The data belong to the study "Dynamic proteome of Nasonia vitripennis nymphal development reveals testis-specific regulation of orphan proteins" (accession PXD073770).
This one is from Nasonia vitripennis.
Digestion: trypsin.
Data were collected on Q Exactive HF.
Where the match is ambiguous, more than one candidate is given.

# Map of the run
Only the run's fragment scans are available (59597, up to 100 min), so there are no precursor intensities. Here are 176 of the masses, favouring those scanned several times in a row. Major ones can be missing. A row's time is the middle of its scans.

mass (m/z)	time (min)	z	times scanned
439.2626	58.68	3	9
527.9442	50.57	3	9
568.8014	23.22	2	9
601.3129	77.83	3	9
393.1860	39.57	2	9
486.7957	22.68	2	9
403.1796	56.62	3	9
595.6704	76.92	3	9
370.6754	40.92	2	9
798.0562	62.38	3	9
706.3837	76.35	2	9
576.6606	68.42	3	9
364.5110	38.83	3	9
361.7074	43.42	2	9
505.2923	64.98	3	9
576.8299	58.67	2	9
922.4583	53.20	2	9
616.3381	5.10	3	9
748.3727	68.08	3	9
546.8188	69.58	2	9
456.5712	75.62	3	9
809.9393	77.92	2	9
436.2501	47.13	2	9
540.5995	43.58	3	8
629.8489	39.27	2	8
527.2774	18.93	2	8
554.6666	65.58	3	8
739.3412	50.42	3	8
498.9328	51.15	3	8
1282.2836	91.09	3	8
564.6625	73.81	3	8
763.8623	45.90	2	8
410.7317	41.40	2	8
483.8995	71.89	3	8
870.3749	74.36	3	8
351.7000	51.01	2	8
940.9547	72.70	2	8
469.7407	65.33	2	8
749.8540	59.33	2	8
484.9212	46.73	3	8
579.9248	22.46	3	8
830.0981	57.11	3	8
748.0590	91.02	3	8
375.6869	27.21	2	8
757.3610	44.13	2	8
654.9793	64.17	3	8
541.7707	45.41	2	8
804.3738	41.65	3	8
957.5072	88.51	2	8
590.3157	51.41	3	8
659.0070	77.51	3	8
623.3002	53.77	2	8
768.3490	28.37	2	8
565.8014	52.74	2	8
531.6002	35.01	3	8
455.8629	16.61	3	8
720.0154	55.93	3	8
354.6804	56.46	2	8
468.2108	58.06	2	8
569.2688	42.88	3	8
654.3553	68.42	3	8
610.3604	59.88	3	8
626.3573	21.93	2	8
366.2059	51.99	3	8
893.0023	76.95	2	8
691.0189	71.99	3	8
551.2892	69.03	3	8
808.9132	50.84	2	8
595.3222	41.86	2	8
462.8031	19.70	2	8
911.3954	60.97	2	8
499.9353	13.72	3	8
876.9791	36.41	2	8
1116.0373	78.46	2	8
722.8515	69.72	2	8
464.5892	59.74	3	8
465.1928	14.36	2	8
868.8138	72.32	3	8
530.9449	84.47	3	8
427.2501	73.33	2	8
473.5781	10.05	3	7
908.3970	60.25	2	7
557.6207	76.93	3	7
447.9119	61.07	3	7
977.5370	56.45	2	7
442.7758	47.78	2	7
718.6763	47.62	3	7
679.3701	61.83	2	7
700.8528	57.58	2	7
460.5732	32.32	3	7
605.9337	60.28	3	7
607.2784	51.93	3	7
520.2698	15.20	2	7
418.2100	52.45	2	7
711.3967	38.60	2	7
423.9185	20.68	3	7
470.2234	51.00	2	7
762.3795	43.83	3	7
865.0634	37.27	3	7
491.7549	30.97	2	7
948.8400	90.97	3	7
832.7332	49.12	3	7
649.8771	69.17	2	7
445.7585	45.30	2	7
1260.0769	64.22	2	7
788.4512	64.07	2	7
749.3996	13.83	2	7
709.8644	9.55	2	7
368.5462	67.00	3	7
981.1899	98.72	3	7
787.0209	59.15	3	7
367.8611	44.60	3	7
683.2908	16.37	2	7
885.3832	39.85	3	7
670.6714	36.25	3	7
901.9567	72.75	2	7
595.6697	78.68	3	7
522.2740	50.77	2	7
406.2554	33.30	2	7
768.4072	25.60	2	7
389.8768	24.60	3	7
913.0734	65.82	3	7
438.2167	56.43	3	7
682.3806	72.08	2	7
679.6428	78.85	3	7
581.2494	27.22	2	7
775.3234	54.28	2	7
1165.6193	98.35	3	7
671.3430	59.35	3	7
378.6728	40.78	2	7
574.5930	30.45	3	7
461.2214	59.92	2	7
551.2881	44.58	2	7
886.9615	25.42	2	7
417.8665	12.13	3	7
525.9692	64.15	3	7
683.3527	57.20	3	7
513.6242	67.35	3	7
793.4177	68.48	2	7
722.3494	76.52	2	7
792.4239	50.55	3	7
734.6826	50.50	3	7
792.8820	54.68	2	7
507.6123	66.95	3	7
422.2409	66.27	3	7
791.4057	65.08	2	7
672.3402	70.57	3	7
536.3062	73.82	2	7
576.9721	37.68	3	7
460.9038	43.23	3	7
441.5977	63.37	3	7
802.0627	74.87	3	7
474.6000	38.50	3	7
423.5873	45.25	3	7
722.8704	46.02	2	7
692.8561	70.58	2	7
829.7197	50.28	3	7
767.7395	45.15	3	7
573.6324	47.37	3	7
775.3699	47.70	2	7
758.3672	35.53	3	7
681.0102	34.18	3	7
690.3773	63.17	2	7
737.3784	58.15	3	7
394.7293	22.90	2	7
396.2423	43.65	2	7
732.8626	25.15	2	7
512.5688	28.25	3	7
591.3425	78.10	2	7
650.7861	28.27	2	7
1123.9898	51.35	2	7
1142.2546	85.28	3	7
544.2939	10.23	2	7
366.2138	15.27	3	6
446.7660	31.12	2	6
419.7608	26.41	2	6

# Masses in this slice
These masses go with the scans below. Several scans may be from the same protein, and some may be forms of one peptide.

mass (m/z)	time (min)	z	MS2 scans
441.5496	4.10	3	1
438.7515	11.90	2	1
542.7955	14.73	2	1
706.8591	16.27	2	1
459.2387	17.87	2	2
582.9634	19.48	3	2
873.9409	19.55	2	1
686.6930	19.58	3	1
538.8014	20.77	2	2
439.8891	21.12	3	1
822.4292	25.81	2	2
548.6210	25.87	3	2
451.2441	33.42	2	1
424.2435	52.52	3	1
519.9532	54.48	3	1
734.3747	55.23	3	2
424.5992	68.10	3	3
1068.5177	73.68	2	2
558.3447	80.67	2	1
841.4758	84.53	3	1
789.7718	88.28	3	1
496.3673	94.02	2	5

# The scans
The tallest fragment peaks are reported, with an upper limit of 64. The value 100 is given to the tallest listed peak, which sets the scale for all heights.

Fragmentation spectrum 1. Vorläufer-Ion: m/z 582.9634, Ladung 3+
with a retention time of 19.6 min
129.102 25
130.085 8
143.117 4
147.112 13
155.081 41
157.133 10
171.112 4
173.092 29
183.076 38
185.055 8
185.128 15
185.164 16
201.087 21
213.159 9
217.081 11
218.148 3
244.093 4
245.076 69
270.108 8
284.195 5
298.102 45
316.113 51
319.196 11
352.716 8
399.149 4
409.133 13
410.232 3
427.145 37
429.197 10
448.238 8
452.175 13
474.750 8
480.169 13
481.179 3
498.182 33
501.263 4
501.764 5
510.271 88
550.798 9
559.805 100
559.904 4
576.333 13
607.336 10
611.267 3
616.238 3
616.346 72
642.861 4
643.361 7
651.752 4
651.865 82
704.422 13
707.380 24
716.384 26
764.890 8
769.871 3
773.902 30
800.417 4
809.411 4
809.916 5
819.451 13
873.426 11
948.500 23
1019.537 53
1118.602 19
What each peak is: y1 147.112, y2 218.148, y3 319.196, y4 448.238, y5 576.333, y6 704.422, y6(2+) 352.716, y7 819.451, y7(2+) 410.232, y8 948.500, y8(2+) 474.750, y9 1019.537, y9(2+) 510.271, y10 1118.602, y10(2+) 559.805, y11(2+) 616.346, y12(2+) 651.865, y13(2+) 716.384, y14(2+) 773.902, y15(2+) 809.411, b2 201.087, b3 316.113, y1-H2O 129.102, y1-NH3 130.085, y9-H2O(2+) 501.263, y9-NH3(2+) 501.764, y10-H2O(2+) 550.798, y11-H2O(2+) 607.336, y12-H2O(2+) 642.861, y12-NH3(2+) 643.361, y13-H2O(2+) 707.380, y14-H2O(2+) 764.890, y15-H2O(2+) 800.417, b2-H2O 183.076, b3-H2O 298.102, b4-H2O 427.145, b5-H2O 498.182, b6-H2O 611.267, a2 173.092, VA-CO internal 143.117, AL-CO internal 157.133, VA internal 171.112, AL internal 185.128, LV-CO internal 185.164, LV internal 213.159, DE-CO internal 217.081, DE internal 245.076, ALV internal 284.195, DEAL internal 429.197, y15(2+) isotope 809.916
Rank 1: EADEALVAEDKKETAK
Confidence: 99%
Next best: none
Source protein: Transcription factor BTF3 (100114193, A0A7M7GC88)

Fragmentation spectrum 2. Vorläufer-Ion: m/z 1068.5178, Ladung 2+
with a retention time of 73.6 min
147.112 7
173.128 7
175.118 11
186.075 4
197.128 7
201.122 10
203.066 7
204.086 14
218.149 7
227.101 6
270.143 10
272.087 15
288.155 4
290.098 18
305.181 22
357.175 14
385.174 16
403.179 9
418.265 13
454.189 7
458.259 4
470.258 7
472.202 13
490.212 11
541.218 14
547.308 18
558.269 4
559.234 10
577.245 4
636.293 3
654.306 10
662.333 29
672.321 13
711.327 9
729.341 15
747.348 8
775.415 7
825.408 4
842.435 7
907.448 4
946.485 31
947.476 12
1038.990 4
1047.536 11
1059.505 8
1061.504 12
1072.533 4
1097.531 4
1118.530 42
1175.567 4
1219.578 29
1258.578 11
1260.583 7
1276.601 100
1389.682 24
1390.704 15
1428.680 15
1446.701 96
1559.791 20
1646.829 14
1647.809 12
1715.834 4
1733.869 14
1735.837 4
What each peak is: y1 147.112, y2 218.149, y3 305.181, y4 418.265, y5 547.308, y6 662.333, y7 775.415, y9 946.485, y10 1061.504, y11 1118.530, y12 1219.578, y13 1276.601, y14 1389.682, y15 1446.701, y16 1559.791, y17 1646.829, y18 1733.869, b2 203.066, b3 290.098, b4 403.179, b5 490.212, b6 577.245, b8 747.348, y2-NH3 201.122, y3-NH3 288.155, y13-H2O 1258.578, y15-H2O 1428.680, y18-H2O 1715.834, b3-H2O 272.087, b4-H2O 385.174, b5-H2O 472.202, b6-H2O 559.234, b7-H2O 672.321, b8-H2O 729.341, precursor-H2O(2+) 1059.505
Rank 1: SDSISSLGLGTGDGNIDELSAK
Confidence: 99%
Next best: none
Source protein: non-specific serine/threonine protein kinase (100122383, A0A7M7GFK0)

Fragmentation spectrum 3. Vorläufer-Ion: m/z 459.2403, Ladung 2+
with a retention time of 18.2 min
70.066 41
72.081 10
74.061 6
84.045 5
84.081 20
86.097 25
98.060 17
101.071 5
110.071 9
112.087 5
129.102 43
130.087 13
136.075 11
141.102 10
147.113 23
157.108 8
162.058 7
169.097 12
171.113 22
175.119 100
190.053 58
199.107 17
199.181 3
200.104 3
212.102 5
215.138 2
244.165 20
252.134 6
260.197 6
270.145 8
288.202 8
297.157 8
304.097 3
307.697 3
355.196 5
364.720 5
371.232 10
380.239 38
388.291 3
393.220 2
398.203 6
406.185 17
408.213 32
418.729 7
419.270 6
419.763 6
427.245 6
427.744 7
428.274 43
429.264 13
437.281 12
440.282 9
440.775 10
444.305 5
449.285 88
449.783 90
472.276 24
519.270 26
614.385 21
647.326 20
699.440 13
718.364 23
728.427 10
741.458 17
What each peak is: y1 175.119, y3 406.185, y4 519.270, y5 647.326, y6 718.364, y7(2+) 408.213, b2 199.107, b3 270.145, b4 398.203, y1-H2O 157.108, b3-H2O 252.134, a1 74.061, a2 171.113, PAQ internal 297.157, imm. P 70.066, imm. Q-NH3 84.045, imm. L/I 86.097, imm. Q 101.071, imm. R-NH3 112.087
Rank 1: TPAQIAC[Carbamidomethyl]R with an M+1 precursor
Confidence: 75%
Next best: [Acetyl]-M[Oxidation]NPEKLK - 15%
The fragments do not clearly separate these candidates.

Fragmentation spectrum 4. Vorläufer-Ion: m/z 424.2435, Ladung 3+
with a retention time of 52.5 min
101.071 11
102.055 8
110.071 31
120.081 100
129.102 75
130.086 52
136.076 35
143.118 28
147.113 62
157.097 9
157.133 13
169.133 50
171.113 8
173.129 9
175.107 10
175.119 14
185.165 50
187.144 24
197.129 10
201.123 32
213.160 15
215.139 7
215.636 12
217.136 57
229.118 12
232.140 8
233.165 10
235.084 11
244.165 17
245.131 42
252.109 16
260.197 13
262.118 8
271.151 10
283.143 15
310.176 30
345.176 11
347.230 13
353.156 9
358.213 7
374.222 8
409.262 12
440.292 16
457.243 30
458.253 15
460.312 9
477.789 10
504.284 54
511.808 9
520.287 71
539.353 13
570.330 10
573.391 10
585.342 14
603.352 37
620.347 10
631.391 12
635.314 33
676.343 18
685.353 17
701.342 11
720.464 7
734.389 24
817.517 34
What each peak is: y1 147.113, y2 260.197, y3 347.230, y4 460.312, y5 573.391, y6 720.464, y7 817.517, y7(2+) 409.262, y8(2+) 477.789, y10(2+) 585.342, y1-H2O 129.102, y1-NH3 130.086, a2 175.107, TNH internal 353.156, PFL internal 358.213, imm. H 110.071, imm. F 120.081
Rank 1: TTNHPFLISLK
Confidence: 99%
Next best: none
Source protein: non-specific serine/threonine protein kinase (100122383, A0A7M7GFK0)

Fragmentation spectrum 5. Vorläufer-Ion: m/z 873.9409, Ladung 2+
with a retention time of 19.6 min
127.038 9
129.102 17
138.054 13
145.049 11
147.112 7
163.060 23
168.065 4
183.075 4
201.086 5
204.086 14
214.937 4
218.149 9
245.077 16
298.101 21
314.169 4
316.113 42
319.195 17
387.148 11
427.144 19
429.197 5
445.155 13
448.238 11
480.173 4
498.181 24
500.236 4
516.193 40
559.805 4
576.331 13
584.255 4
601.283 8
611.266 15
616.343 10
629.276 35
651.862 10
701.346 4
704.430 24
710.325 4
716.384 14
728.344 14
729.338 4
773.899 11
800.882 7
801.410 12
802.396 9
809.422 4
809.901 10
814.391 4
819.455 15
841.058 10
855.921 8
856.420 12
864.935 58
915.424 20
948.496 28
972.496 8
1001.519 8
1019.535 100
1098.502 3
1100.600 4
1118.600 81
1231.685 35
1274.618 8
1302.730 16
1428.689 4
The same neutral mass as scan 1, in a different charge state and at about the same time. Recurring here: scan 1's y9, y10, y10(2+), y11(2+), y12(2+), y13(2+), y14(2+) and y15(2+).
What each peak is: y1 147.112, y2 218.149, y3 319.195, y4 448.238, y5 576.331, y6 704.430, y7 819.455, y8 948.496, y9 1019.535, y10 1118.600, y10(2+) 559.805, y11 1231.685, y11(2+) 616.343, y12 1302.730, y12(2+) 651.862, y13(2+) 716.384, y14(2+) 773.899, y15(2+) 809.422, b2 201.086, b3 316.113, b4 445.155, b5 516.193, b6 629.276, b7 728.344, b13 1428.689, b15(2+) 800.882, y1-H2O 129.102, y9-H2O 1001.519, y10-H2O 1100.600, b2-H2O 183.075, b3-H2O 298.101, b4-H2O 427.144, b5-H2O 498.181, b6-H2O 611.266, b7-H2O 710.325, a6 601.283, precursor-H2O(2+) 864.935, DE internal 245.077, EAL internal 314.169, ADEA internal 387.148, DEAL internal 429.197
Rank 1: EADEALVAEDKKETAK
Confidence: 99%
Next best: none
Source protein: Transcription factor BTF3 (100114193, A0A7M7GC88)

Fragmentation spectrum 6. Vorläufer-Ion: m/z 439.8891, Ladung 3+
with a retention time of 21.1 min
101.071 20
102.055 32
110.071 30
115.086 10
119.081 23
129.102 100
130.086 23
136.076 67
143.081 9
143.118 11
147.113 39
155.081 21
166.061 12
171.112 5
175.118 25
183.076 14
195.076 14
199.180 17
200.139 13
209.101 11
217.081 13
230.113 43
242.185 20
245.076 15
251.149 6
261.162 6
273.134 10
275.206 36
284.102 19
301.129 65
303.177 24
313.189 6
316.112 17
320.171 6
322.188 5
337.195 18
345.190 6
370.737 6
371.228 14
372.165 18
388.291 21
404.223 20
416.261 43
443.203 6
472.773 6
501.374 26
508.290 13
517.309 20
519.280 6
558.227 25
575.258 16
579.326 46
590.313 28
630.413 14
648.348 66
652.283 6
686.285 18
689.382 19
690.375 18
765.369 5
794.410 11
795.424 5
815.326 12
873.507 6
Against scan 5, this peptide measures about 429.22 Da lighter. Recurring here: scan 5's b3 and y1. Moved by the same mass, divided by the ion's charge: scan 5's y6 to 275.206 (y2 here), y8 to 519.280 (y4 here), y9 to 590.313 (y5 here), y10 to 689.382 (y6 here), y10(2+) to 345.190 (y6(2+) here).
What each peak is: y1 147.113, y2 275.206, y4 519.280, y5 590.313, y6 689.382, y6(2+) 345.190, y8 873.507, b3 316.112, y1-H2O 129.102, y1-NH3 130.086, b2-H2O 183.076, a1 102.055
Rank 1: EADEALVAEDKK
Confidence: 99%
Next best: none
Source protein: Transcription factor BTF3 (100114193, A0A7M7GC88)
Further peaks fit a co-eluting peptide: KAHLASQYLQR [z=3] - y1 175.118, b2 200.139, y2 303.177, b3 337.195, y3 416.261, y4 579.326, y6 794.410

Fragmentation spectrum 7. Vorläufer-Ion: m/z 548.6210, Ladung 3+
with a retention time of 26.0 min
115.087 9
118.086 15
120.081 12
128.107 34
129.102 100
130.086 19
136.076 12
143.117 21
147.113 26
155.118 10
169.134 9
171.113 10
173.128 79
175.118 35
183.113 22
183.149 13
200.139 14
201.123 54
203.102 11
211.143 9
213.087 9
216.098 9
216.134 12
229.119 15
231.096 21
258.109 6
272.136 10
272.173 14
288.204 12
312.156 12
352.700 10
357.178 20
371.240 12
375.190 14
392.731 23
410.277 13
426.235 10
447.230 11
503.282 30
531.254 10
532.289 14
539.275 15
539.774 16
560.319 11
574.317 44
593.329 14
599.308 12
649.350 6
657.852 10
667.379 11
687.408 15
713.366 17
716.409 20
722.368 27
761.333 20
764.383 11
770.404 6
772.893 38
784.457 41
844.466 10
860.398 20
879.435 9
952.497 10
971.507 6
What each peak is: y1 118.086, y3 375.190, y4 503.282, y5 574.317, y6 687.408, y7 784.457, y7(2+) 392.731, y11(2+) 593.329, y12(2+) 657.852, y13(2+) 722.368, y14(2+) 772.893, b2 201.123, b8 860.398, y2-H2O 229.119, y3-H2O 357.178, y9-H2O 952.497, y13-H2O(2+) 713.366, y14-NH3(2+) 764.383, b2-H2O 183.113, b3-H2O 312.156, a2 173.128, PL-CO internal 183.149, AK internal 200.139, TE-CO internal 203.102, PL internal 211.143, TE-H2O internal 213.087, SK internal 216.134, TE internal 231.096, QE internal 258.109, PLAK internal 410.277, PLAKQE internal 667.379
Rank 1: VTEESKDAPLAKQEV
Confidence: 99%
Next best: none
Source protein: Transcription factor BTF3 (100114193, A0A7M7GC88)

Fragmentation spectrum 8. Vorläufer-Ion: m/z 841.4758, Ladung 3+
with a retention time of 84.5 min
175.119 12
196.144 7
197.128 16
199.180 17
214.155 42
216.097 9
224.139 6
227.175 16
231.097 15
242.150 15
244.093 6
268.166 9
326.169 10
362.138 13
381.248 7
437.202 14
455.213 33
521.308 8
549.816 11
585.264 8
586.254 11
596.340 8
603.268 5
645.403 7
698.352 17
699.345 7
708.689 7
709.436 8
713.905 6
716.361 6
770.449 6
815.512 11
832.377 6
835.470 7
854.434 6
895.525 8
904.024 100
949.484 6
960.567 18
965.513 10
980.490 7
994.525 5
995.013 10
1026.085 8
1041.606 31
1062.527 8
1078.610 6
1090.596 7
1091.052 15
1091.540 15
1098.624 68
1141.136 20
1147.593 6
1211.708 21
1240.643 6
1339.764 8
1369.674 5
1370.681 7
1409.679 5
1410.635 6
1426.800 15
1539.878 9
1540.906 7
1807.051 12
What each peak is: y1 175.119, y5 645.403, y7 815.512, y9 1041.606, y9(2+) 521.308, y10 1098.624, y10(2+) 549.816, y11 1211.708, y12 1339.764, y13 1426.800, y13(2+) 713.905, y14 1539.878, y14(2+) 770.449, y17 1807.051, y17(2+) 904.024, y18(2+) 960.567, y19(2+) 1026.085, y20(2+) 1090.596, y21(2+) 1141.136, b2 242.150, b6 716.361, b2-H2O 224.139, b3-NH3 326.169, b4-NH3 455.213, b5-H2O 585.264, b5-NH3 586.254, b6-H2O 698.352, b6-NH3 699.345, b9-H2O 965.513, a2 214.155, precursor-H2O(3+) 835.470, IL-CO internal 199.180, SQ internal 216.097, IL internal 227.175, TE internal 231.097, LPG internal 268.166, TEM internal 362.138, LPGI internal 381.248, PGILSQ internal 596.340
Rank 1: QITEMLPGILSQLGPEGLTQLKR
Confidence: 99%
Next best: none
Source protein: Transcription factor BTF3 (100114193, A0A7M7GC88)

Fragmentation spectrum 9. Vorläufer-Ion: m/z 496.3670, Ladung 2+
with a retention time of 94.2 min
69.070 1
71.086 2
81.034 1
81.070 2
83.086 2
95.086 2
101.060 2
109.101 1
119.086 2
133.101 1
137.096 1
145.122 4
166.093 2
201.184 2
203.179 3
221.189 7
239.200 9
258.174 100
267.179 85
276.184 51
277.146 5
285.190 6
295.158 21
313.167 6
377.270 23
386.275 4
What each peak is: -
Rank 1: unassigned

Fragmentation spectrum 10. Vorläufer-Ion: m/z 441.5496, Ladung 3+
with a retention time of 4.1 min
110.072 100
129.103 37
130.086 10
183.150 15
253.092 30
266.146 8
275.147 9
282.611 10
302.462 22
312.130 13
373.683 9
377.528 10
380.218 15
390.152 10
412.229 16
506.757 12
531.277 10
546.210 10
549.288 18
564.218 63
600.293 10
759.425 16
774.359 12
What each peak is: y4 412.229, y5 549.288, y5(2+) 275.147, y7 759.425, y7(2+) 380.218, b3 312.130, b5 564.218, b5(2+) 282.611, b7 774.359, y1-H2O 129.103, y1-NH3 130.086, b5-H2O 546.210, HD internal 253.092, HHD internal 390.152, imm. H 110.072
Rank 1: SSHHDPIHAGHK
Confidence: 90%
Next best: none
Source protein: Uncharacterized protein (100117581, A0A7M7IUW7)

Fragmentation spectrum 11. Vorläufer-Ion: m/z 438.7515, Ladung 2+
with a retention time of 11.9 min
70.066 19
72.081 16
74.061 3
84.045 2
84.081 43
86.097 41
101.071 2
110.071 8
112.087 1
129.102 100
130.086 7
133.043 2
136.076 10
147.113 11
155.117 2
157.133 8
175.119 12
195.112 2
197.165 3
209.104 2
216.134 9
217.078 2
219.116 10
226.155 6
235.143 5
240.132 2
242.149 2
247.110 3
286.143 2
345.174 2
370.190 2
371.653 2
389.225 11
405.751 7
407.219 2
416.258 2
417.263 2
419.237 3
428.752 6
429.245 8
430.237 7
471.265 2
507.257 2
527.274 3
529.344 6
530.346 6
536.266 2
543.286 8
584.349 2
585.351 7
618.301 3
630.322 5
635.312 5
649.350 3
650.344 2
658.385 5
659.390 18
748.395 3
What each peak is: y1 147.113, y4 507.257, y5 635.312, y6 748.395, y1-H2O 129.102, y1-NH3 130.086, y5-NH3 618.301, precursor-NH3(2+) 430.237, imm. Q-NH3 84.045, imm. K-NH3 84.081, imm. L/I 86.097, imm. Q 101.071, imm. C(cam) 133.043
Rank 1: KLQSC[Carbamidomethyl]LK
Confidence: 95%
Next best: none
Source protein: Transcription factor BTF3 (100114193, A0A7M7GC88)

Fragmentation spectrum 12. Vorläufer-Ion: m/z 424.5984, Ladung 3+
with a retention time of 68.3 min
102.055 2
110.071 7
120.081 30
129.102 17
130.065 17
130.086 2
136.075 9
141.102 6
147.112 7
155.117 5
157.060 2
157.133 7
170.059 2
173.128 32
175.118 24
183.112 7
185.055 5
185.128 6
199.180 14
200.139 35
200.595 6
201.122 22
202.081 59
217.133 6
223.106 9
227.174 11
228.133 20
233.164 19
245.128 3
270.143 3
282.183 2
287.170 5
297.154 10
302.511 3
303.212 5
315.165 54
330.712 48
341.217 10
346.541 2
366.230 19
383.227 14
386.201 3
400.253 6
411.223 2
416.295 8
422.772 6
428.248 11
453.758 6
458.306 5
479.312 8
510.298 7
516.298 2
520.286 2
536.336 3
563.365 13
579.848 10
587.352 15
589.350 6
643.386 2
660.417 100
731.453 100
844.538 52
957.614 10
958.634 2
What each peak is: y1 175.118, y2 303.212, y3 416.295, y4 563.365, y4(2+) 282.183, y5 660.417, y5(2+) 330.712, y6 731.453, y6(2+) 366.230, y7 844.538, y7(2+) 422.772, y8 957.614, y8(2+) 479.312, y9(2+) 536.336, y10(2+) 579.848, b2 201.122, b3 315.165, b4 428.248, y3-NH3(2+) 200.139, y5-NH3 643.386, b2-H2O 183.112, b3-H2O 297.154, b4-NH3 411.223, a2 173.128, a3 287.170, a4 400.253, IA-CO internal 157.133, IA internal 185.128, LI-CO internal 199.180, SN internal 202.081, PF-CO internal 217.133, LI internal 227.174, NL internal 228.133, PF internal 245.128, NLI internal 341.217, imm. F 120.081
Rank 1: ISNLIAPFLKR
Confidence: 99%
Next best: none
Source protein: Uncharacterized protein (100117581, A0A7M7IUW7)

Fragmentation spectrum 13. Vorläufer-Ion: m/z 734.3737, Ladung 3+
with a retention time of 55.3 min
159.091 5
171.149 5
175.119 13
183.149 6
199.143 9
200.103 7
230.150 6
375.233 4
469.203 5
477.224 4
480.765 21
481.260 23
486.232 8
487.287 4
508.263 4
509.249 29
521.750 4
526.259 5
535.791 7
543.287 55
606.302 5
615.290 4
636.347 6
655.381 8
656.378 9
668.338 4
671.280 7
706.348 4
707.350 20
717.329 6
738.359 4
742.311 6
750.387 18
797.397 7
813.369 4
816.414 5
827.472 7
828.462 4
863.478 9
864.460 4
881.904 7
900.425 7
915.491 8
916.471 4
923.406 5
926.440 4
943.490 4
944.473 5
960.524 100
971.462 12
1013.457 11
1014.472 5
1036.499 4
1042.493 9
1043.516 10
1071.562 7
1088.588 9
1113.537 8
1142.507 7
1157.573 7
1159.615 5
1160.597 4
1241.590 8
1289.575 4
What each peak is: y1 175.119, y3 375.233, y5 636.347, y6 750.387, y7 863.478, y8 960.524, y8(2+) 480.765, y9 1088.588, y10 1159.615, y15(2+) 816.414, b2 230.150, b8 900.425, b9 971.462, b9(2+) 486.232, b10 1042.493, b10(2+) 521.750, b11 1113.537, b12 1241.590, y8-NH3 943.490, y9-NH3 1071.562, y9-H2O(2+) 535.791, b9-H2O(2+) 477.224, AQ internal 200.103, PDQQ internal 469.203, PDQQMA internal 671.280
Rank 1: TKPDQQMAAAAQPLNNFTVR
Confidence: 99%
Next best: none
Source protein: non-specific serine/threonine protein kinase (100122383, A0A7M7GFK0)
Further peaks fit a co-eluting peptide: EALKPYNVFESEEELNHR [z=3] - b8 915.491, y8 1013.457, y9 1142.507, y10 1289.575

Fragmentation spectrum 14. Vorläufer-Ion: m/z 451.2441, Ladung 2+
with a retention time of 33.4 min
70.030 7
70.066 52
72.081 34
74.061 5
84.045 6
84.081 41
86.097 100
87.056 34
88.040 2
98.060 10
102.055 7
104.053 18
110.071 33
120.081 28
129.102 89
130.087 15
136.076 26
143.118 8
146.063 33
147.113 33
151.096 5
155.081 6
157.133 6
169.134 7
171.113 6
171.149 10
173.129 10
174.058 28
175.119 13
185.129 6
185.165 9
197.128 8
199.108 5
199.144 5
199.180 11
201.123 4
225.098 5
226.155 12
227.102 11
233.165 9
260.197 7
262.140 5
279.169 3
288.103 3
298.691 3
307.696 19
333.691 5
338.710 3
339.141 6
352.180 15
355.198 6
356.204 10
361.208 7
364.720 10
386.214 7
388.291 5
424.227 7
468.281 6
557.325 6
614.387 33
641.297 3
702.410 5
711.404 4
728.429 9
What each peak is: y1 147.113, y2 260.197, y3 388.291, y5 614.387, y5(2+) 307.696, y6 728.429, y6(2+) 364.720, b1 174.058, b2 288.103, y1-H2O 129.102, y1-NH3 130.087, y5-H2O(2+) 298.691, y6-NH3 711.404, y6-NH3(2+) 356.204, a1 146.063, PE-CO internal 199.108, PE internal 227.102, PEK internal 355.198, PEKL internal 468.281, imm. P 70.066, imm. E-H2O 84.045, imm. K-NH3 84.081, imm. L/I 86.097, imm. N 87.056, imm. E 102.055, imm. M 104.053
Rank 1: [Acetyl]-MNPEKLK
Confidence: 99%
Next best: none
Source protein: Transcription factor BTF3 (100114193, A0A7M7GC88)

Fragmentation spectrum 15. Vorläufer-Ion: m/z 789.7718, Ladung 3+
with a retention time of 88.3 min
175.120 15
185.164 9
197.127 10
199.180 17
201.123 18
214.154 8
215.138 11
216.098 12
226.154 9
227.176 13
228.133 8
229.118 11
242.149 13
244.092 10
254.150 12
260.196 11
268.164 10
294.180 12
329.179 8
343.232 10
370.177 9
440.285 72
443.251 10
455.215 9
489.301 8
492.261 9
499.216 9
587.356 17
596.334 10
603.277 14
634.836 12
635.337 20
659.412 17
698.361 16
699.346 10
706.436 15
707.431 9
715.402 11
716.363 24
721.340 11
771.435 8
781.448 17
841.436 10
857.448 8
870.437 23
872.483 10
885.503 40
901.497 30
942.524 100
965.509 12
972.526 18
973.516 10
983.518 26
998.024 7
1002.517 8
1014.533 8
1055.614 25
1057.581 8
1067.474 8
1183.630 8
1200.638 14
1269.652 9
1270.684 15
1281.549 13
What each peak is: y2 260.196, y4 489.301, y6 659.412, y8 885.503, y8(2+) 443.251, y9 942.524, y10 1055.614, y12 1270.684, b2 242.149, b5 603.277, b6 716.363, b8 870.437, b9 983.518, b11 1183.630, b4-NH3 455.215, b6-H2O 698.361, b6-NH3 699.346, b9-H2O 965.509, a2 214.154, IT-H2O internal 197.127, IL-CO internal 199.180, LS internal 201.123, IT internal 215.138, SQ internal 216.098, IL internal 227.176, LPG internal 268.164, LSQ internal 329.179, PGILSQ internal 596.334
Rank 1: QITEMLPGILSQLGPEGLTQLK with an M+1 precursor
Confidence: 99%
Next best: none
Source protein: Transcription factor BTF3 (100114193, A0A7M7GC88)

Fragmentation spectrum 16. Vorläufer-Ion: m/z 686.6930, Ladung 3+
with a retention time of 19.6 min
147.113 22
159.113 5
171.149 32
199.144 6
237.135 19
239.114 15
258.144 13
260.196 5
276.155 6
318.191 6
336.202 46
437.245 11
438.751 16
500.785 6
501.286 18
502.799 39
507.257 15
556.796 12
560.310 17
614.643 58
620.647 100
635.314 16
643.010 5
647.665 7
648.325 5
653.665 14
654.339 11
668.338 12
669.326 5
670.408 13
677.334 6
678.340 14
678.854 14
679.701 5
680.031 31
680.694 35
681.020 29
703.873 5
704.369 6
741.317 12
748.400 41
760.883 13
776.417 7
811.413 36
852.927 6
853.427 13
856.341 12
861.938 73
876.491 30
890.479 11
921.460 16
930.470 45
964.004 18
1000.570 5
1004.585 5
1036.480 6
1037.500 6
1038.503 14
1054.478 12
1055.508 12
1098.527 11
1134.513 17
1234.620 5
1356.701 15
Compared with scan 11, this peptide measures about 1181.57 Da heavier. Recurring here: that scan's y1, y4, y5 and y6.
What each peak is: y1 147.113, y2 260.196, y4 507.257, y5 635.314, y6 748.400, y7 876.491, y7(2+) 438.751, y8 1004.585, y8(2+) 502.799, y9(2+) 560.310, y11(2+) 668.338, y12(2+) 703.873, y13(2+) 760.883, y14(2+) 811.413, y15(2+) 861.938, y16(2+) 930.470, y16(3+) 620.647, y17(3+) 653.665, b2 199.144, b3 336.202, b4 437.245, b10 1054.478, b14(2+) 776.417, y15-H2O(2+) 852.927, y15-NH3(2+) 853.427, b3-H2O 318.191, b10-H2O 1036.480, a2 171.149, precursor-H2O(3+) 680.694, precursor-NH3(3+) 681.020, VH internal 237.135, HT internal 239.114, y12(2+) isotope 704.369
Rank 1: VVHTTNATDDKKLQSC[Carbamidomethyl]LK
Confidence: 99%
Next best: none
Source protein: Transcription factor BTF3 (100114193, A0A7M7GC88)

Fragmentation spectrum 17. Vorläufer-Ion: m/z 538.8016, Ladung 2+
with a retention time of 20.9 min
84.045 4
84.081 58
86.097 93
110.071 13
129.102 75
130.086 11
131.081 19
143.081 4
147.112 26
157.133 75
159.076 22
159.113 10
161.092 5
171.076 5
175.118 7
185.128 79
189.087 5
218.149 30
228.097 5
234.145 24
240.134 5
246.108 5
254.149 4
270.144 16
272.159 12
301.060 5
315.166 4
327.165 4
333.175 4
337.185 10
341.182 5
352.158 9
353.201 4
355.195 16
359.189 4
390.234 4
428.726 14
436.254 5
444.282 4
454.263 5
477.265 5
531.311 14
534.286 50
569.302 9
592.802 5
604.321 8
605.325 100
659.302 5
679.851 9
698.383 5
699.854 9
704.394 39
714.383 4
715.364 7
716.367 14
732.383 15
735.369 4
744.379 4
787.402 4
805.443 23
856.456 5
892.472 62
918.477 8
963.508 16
What each peak is: y1 147.112, y2 234.145, y4 390.234, y5 477.265, y6 534.286, y7 605.325, y8 704.394, y9 805.443, y10 892.472, y11 963.508, b2 185.128, b3 272.159, y1-H2O 129.102, y1-NH3 130.086, b3-H2O 254.149, b4-H2O 355.195, b5-H2O 454.263, a2 157.133, AS-CO internal 131.081, AS internal 159.076, ST-CO internal 161.092, ST-H2O internal 171.076, ST internal 189.087, ASTV internal 359.189, imm. K-NH3 84.081, imm. L/I 86.097
Rank 1: LASTVAGSGVSK
Confidence: 99%
Next best: none
Source protein: Transcription factor BTF3 (100114193, A0A7M7GC88)
Further peaks fit a co-eluting peptide: KEGTQDKIFHVDAK [z=3] - y2 218.149, b3 315.166, y3 333.175, y5 569.302, b6 659.302, y6 716.367

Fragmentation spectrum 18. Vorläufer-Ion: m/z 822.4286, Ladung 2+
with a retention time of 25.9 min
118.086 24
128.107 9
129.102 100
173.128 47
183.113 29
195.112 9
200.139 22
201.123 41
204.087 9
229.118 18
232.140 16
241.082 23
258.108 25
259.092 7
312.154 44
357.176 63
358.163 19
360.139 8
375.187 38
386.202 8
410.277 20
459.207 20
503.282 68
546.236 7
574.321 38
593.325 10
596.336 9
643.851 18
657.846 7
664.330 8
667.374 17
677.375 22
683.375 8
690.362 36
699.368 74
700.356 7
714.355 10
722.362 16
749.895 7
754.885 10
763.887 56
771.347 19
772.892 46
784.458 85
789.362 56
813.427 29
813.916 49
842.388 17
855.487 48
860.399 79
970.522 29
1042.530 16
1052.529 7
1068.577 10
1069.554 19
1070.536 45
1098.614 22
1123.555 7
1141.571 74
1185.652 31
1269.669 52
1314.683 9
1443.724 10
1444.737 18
Same neutral mass as scan 7, in a different charge state and at about the same time. Recurring here: scan 7's y3, y4, y5, y7, y11(2+), y12(2+), y13(2+) and y14(2+).
What each peak is: y1 118.086, y3 375.187, y4 503.282, y5 574.321, y7 784.458, y8 855.487, y9 970.522, y10 1098.614, y11 1185.652, y11(2+) 593.325, y12 1314.683, y12(2+) 657.846, y13 1443.724, y13(2+) 722.362, y14(2+) 772.892, b2 201.123, b4 459.207, b5 546.236, b7 789.362, b8 860.399, b10 1070.536, b11 1141.571, b12 1269.669, b13(2+) 699.368, b14(2+) 763.887, y2-H2O 229.118, y3-H2O 357.176, y3-NH3 358.163, b2-H2O 183.113, b3-H2O 312.154, b7-H2O 771.347, b8-H2O 842.388, b10-H2O 1052.529, b11-H2O 1123.555, b13-H2O(2+) 690.362, b14-H2O(2+) 754.885, a2 173.128, precursor-H2O(2+) 813.427, precursor-NH3(2+) 813.916, AK internal 200.139, EE-H2O internal 241.082, QE internal 258.108, EE internal 259.092, TEE internal 360.139, KQE internal 386.202, PLAK internal 410.277, PLAKQE internal 667.374
Rank 1: VTEESKDAPLAKQEV
Confidence: 99%
Next best: none
Source protein: Transcription factor BTF3 (100114193, A0A7M7GC88)

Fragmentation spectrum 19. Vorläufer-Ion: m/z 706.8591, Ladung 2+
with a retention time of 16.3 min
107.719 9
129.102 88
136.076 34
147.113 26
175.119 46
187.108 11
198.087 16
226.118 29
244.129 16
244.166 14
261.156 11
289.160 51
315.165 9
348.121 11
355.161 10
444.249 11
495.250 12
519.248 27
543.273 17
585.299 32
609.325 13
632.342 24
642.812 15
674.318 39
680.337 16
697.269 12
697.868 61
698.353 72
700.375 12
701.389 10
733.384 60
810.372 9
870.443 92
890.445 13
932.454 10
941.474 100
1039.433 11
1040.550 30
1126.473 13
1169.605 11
What each peak is: y1 175.119, y2 289.160, y4 519.248, y5 632.342, y6 733.384, y7 870.443, y8 941.474, y9 1040.550, y10(2+) 585.299, y11(2+) 642.812, b2 244.129, b5 543.273, b6 680.337, b2-H2O 226.118, b3-H2O 355.161, precursor-NH3(2+) 698.353
Rank 1: KDEVAHTLTENR
Confidence: 99%
Next best: none
Source protein: non-specific serine/threonine protein kinase (100122383, A0A7M7GFK0)

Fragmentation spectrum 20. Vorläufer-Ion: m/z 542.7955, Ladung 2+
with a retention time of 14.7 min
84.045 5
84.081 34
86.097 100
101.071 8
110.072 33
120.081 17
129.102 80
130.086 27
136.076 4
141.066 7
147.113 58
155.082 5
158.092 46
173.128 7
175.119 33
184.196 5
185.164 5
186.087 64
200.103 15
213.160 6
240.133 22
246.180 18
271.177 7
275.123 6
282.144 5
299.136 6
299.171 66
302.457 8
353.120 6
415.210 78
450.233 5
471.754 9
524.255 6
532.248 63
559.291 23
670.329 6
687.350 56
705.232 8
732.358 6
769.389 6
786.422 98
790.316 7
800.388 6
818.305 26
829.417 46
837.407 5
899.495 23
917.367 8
What each peak is: y1 175.119, y4 559.291, y5 687.350, y6 786.422, y7 899.495, b2 186.087, b3 299.171, y5-NH3 670.329, y6-NH3 769.389, b3-NH3 282.144, a2 158.092, a3 271.177, IV-CO internal 185.164, IV internal 213.160, imm. Q-NH3 84.045, imm. L/I 86.097, imm. Q 101.071
Rank 1: NAIVQQQQR
Confidence: 99%
Next best: none
Source protein: HTH psq-type domain-containing protein (A0A7M7J4C7)

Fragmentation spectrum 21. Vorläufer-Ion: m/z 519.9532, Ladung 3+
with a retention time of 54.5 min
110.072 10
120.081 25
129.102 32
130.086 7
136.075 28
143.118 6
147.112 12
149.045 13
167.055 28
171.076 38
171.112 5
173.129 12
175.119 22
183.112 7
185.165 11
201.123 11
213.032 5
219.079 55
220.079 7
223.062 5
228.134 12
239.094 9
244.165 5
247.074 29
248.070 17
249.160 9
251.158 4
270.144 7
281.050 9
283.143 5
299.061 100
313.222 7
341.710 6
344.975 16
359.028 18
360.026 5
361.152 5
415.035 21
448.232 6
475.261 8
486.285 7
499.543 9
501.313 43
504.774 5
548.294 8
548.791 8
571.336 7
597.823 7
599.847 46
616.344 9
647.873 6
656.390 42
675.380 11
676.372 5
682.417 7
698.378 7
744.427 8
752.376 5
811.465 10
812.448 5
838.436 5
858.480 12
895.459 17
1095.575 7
What each peak is: y1 175.119, y4 501.313, y4(2+) 251.158, y5 616.344, y6 744.427, y7 858.480, y8(2+) 486.285, y10(2+) 571.336, y11(2+) 599.847, y12(2+) 656.390, b2 247.074, y12-NH3(2+) 647.873, a2 219.079, LGG internal 228.134
Rank 1: DMLGGLLNKDPTKR
Confidence: 99%
Next best: none
Source protein: non-specific serine/threonine protein kinase (100122383, A0A7M7GFK0)
Further peaks fit a co-eluting peptide: SC[Carbamidomethyl]LVSLGYSIGKDR [z=3] - b2 248.070, b3 361.152, y4 475.261, y6 675.380, y7 838.436, y8 895.459, y10 1095.575

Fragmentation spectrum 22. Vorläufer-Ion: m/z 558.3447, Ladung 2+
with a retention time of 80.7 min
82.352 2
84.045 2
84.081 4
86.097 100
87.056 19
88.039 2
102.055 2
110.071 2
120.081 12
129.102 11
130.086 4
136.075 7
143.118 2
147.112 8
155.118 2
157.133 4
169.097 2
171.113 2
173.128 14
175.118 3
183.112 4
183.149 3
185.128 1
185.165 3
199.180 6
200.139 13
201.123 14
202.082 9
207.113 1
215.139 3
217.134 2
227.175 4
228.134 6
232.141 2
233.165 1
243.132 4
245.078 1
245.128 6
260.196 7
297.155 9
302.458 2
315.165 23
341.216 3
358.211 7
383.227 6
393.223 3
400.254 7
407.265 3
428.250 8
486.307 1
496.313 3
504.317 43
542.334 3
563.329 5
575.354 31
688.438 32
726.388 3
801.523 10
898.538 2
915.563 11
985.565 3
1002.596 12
Against scan 12, this peptide measures about 156.10 Da lighter. The peaks in common include that scan's b2, b3 and b4. Shifted by that mass: scan 12's y2 to 147.112 (y1 here), y3 to 260.196 (y2 here), y4 to 407.265 (y3 here), y5 to 504.317 (y4 here), y6 to 575.354 (y5 here).
What each peak is: y1 147.112, y2 260.196, y3 407.265, y4 504.317, y5 575.354, y6 688.438, y7 801.523, y8 915.563, y9 1002.596, b2 201.123, b3 315.165, b4 428.250, y1-H2O 129.102, y1-NH3 130.086, y4-H2O 486.307, y8-NH3 898.538, y9-NH3 985.565, b2-H2O 183.112, b3-H2O 297.155, a2 173.128, a4 400.254, IA-CO internal 157.133, AP internal 169.097, IA internal 185.128, LI-CO internal 199.180, NL-CO internal 200.139, SN internal 202.082, PF-CO internal 217.134, LI internal 227.175, NL internal 228.134, PF internal 245.128, NLI internal 341.216, PFL internal 358.211, imm. K-NH3 84.081, imm. L/I 86.097, imm. N 87.056, imm. F 120.081
Rank 1: ISNLIAPFLK
Confidence: 99%
Next best: none
Source protein: Uncharacterized protein (100117581, A0A7M7IUW7)

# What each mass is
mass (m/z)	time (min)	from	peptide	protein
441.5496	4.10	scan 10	SSHHDPIHAGHK	Uncharacterized protein (A0A7M7IUW7)
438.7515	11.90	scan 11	KLQSC[Carbamidomethyl]LK	Transcription factor BTF3 (A0A7M7GC88)
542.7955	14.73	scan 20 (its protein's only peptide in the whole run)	NAIVQQQQR	HTH psq-type domain-containing protein (A0A7M7J4C7) (rests on one peptide)
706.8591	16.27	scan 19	KDEVAHTLTENR	non-specific serine/threonine protein kinase (A0A7M7GFK0)
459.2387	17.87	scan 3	TPAQIAC[Carbamidomethyl]R with an M+1 precursor (uncertain)	-
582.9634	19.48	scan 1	EADEALVAEDKKETAK	Transcription factor BTF3 (A0A7M7GC88)
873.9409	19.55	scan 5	EADEALVAEDKKETAK	Transcription factor BTF3 (A0A7M7GC88)
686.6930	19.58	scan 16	VVHTTNATDDKKLQSC[Carbamidomethyl]LK	Transcription factor BTF3 (A0A7M7GC88)
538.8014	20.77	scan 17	LASTVAGSGVSK	Transcription factor BTF3 (A0A7M7GC88)
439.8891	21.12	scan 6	EADEALVAEDKK	Transcription factor BTF3 (A0A7M7GC88)
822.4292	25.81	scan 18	VTEESKDAPLAKQEV	Transcription factor BTF3 (A0A7M7GC88)
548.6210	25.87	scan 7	VTEESKDAPLAKQEV	Transcription factor BTF3 (A0A7M7GC88)
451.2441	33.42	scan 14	[Acetyl]-MNPEKLK	Transcription factor BTF3 (A0A7M7GC88)
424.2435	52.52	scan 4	TTNHPFLISLK	non-specific serine/threonine protein kinase (A0A7M7GFK0)
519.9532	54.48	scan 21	DMLGGLLNKDPTKR	non-specific serine/threonine protein kinase (A0A7M7GFK0)
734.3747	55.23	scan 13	TKPDQQMAAAAQPLNNFTVR	non-specific serine/threonine protein kinase (A0A7M7GFK0)
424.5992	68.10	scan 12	ISNLIAPFLKR	Uncharacterized protein (A0A7M7IUW7)
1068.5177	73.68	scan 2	SDSISSLGLGTGDGNIDELSAK	non-specific serine/threonine protein kinase (A0A7M7GFK0)
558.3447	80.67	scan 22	ISNLIAPFLK	Uncharacterized protein (A0A7M7IUW7)
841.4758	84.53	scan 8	QITEMLPGILSQLGPEGLTQLKR	Transcription factor BTF3 (A0A7M7GC88)
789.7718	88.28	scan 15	QITEMLPGILSQLGPEGLTQLK with an M+1 precursor	Transcription factor BTF3 (A0A7M7GC88)
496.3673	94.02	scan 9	no label	-

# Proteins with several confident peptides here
- Scans 1, 5, 6, 7, 8, 11, 14, 15, 16, 17 and 18: 9 peptides of Transcription factor BTF3 (100114193, A0A7M7GC88). These scans cover residues 1-7, 27-44, 93-127 and 156-186 of its 186 residues.
- Scans 2, 4, 13, 19 and 21: 5 peptides of non-specific serine/threonine protein kinase (100122383, A0A7M7GFK0). These scans cover residues 51-70, 155-176, 237-248, 252-262 and 425-438 of its 540 residues.
- Scans 10, 12 and 22: 3 peptides of Uncharacterized protein (100117581, A0A7M7IUW7). These scans cover residues 134-145 and 150-160 of its 169 residues.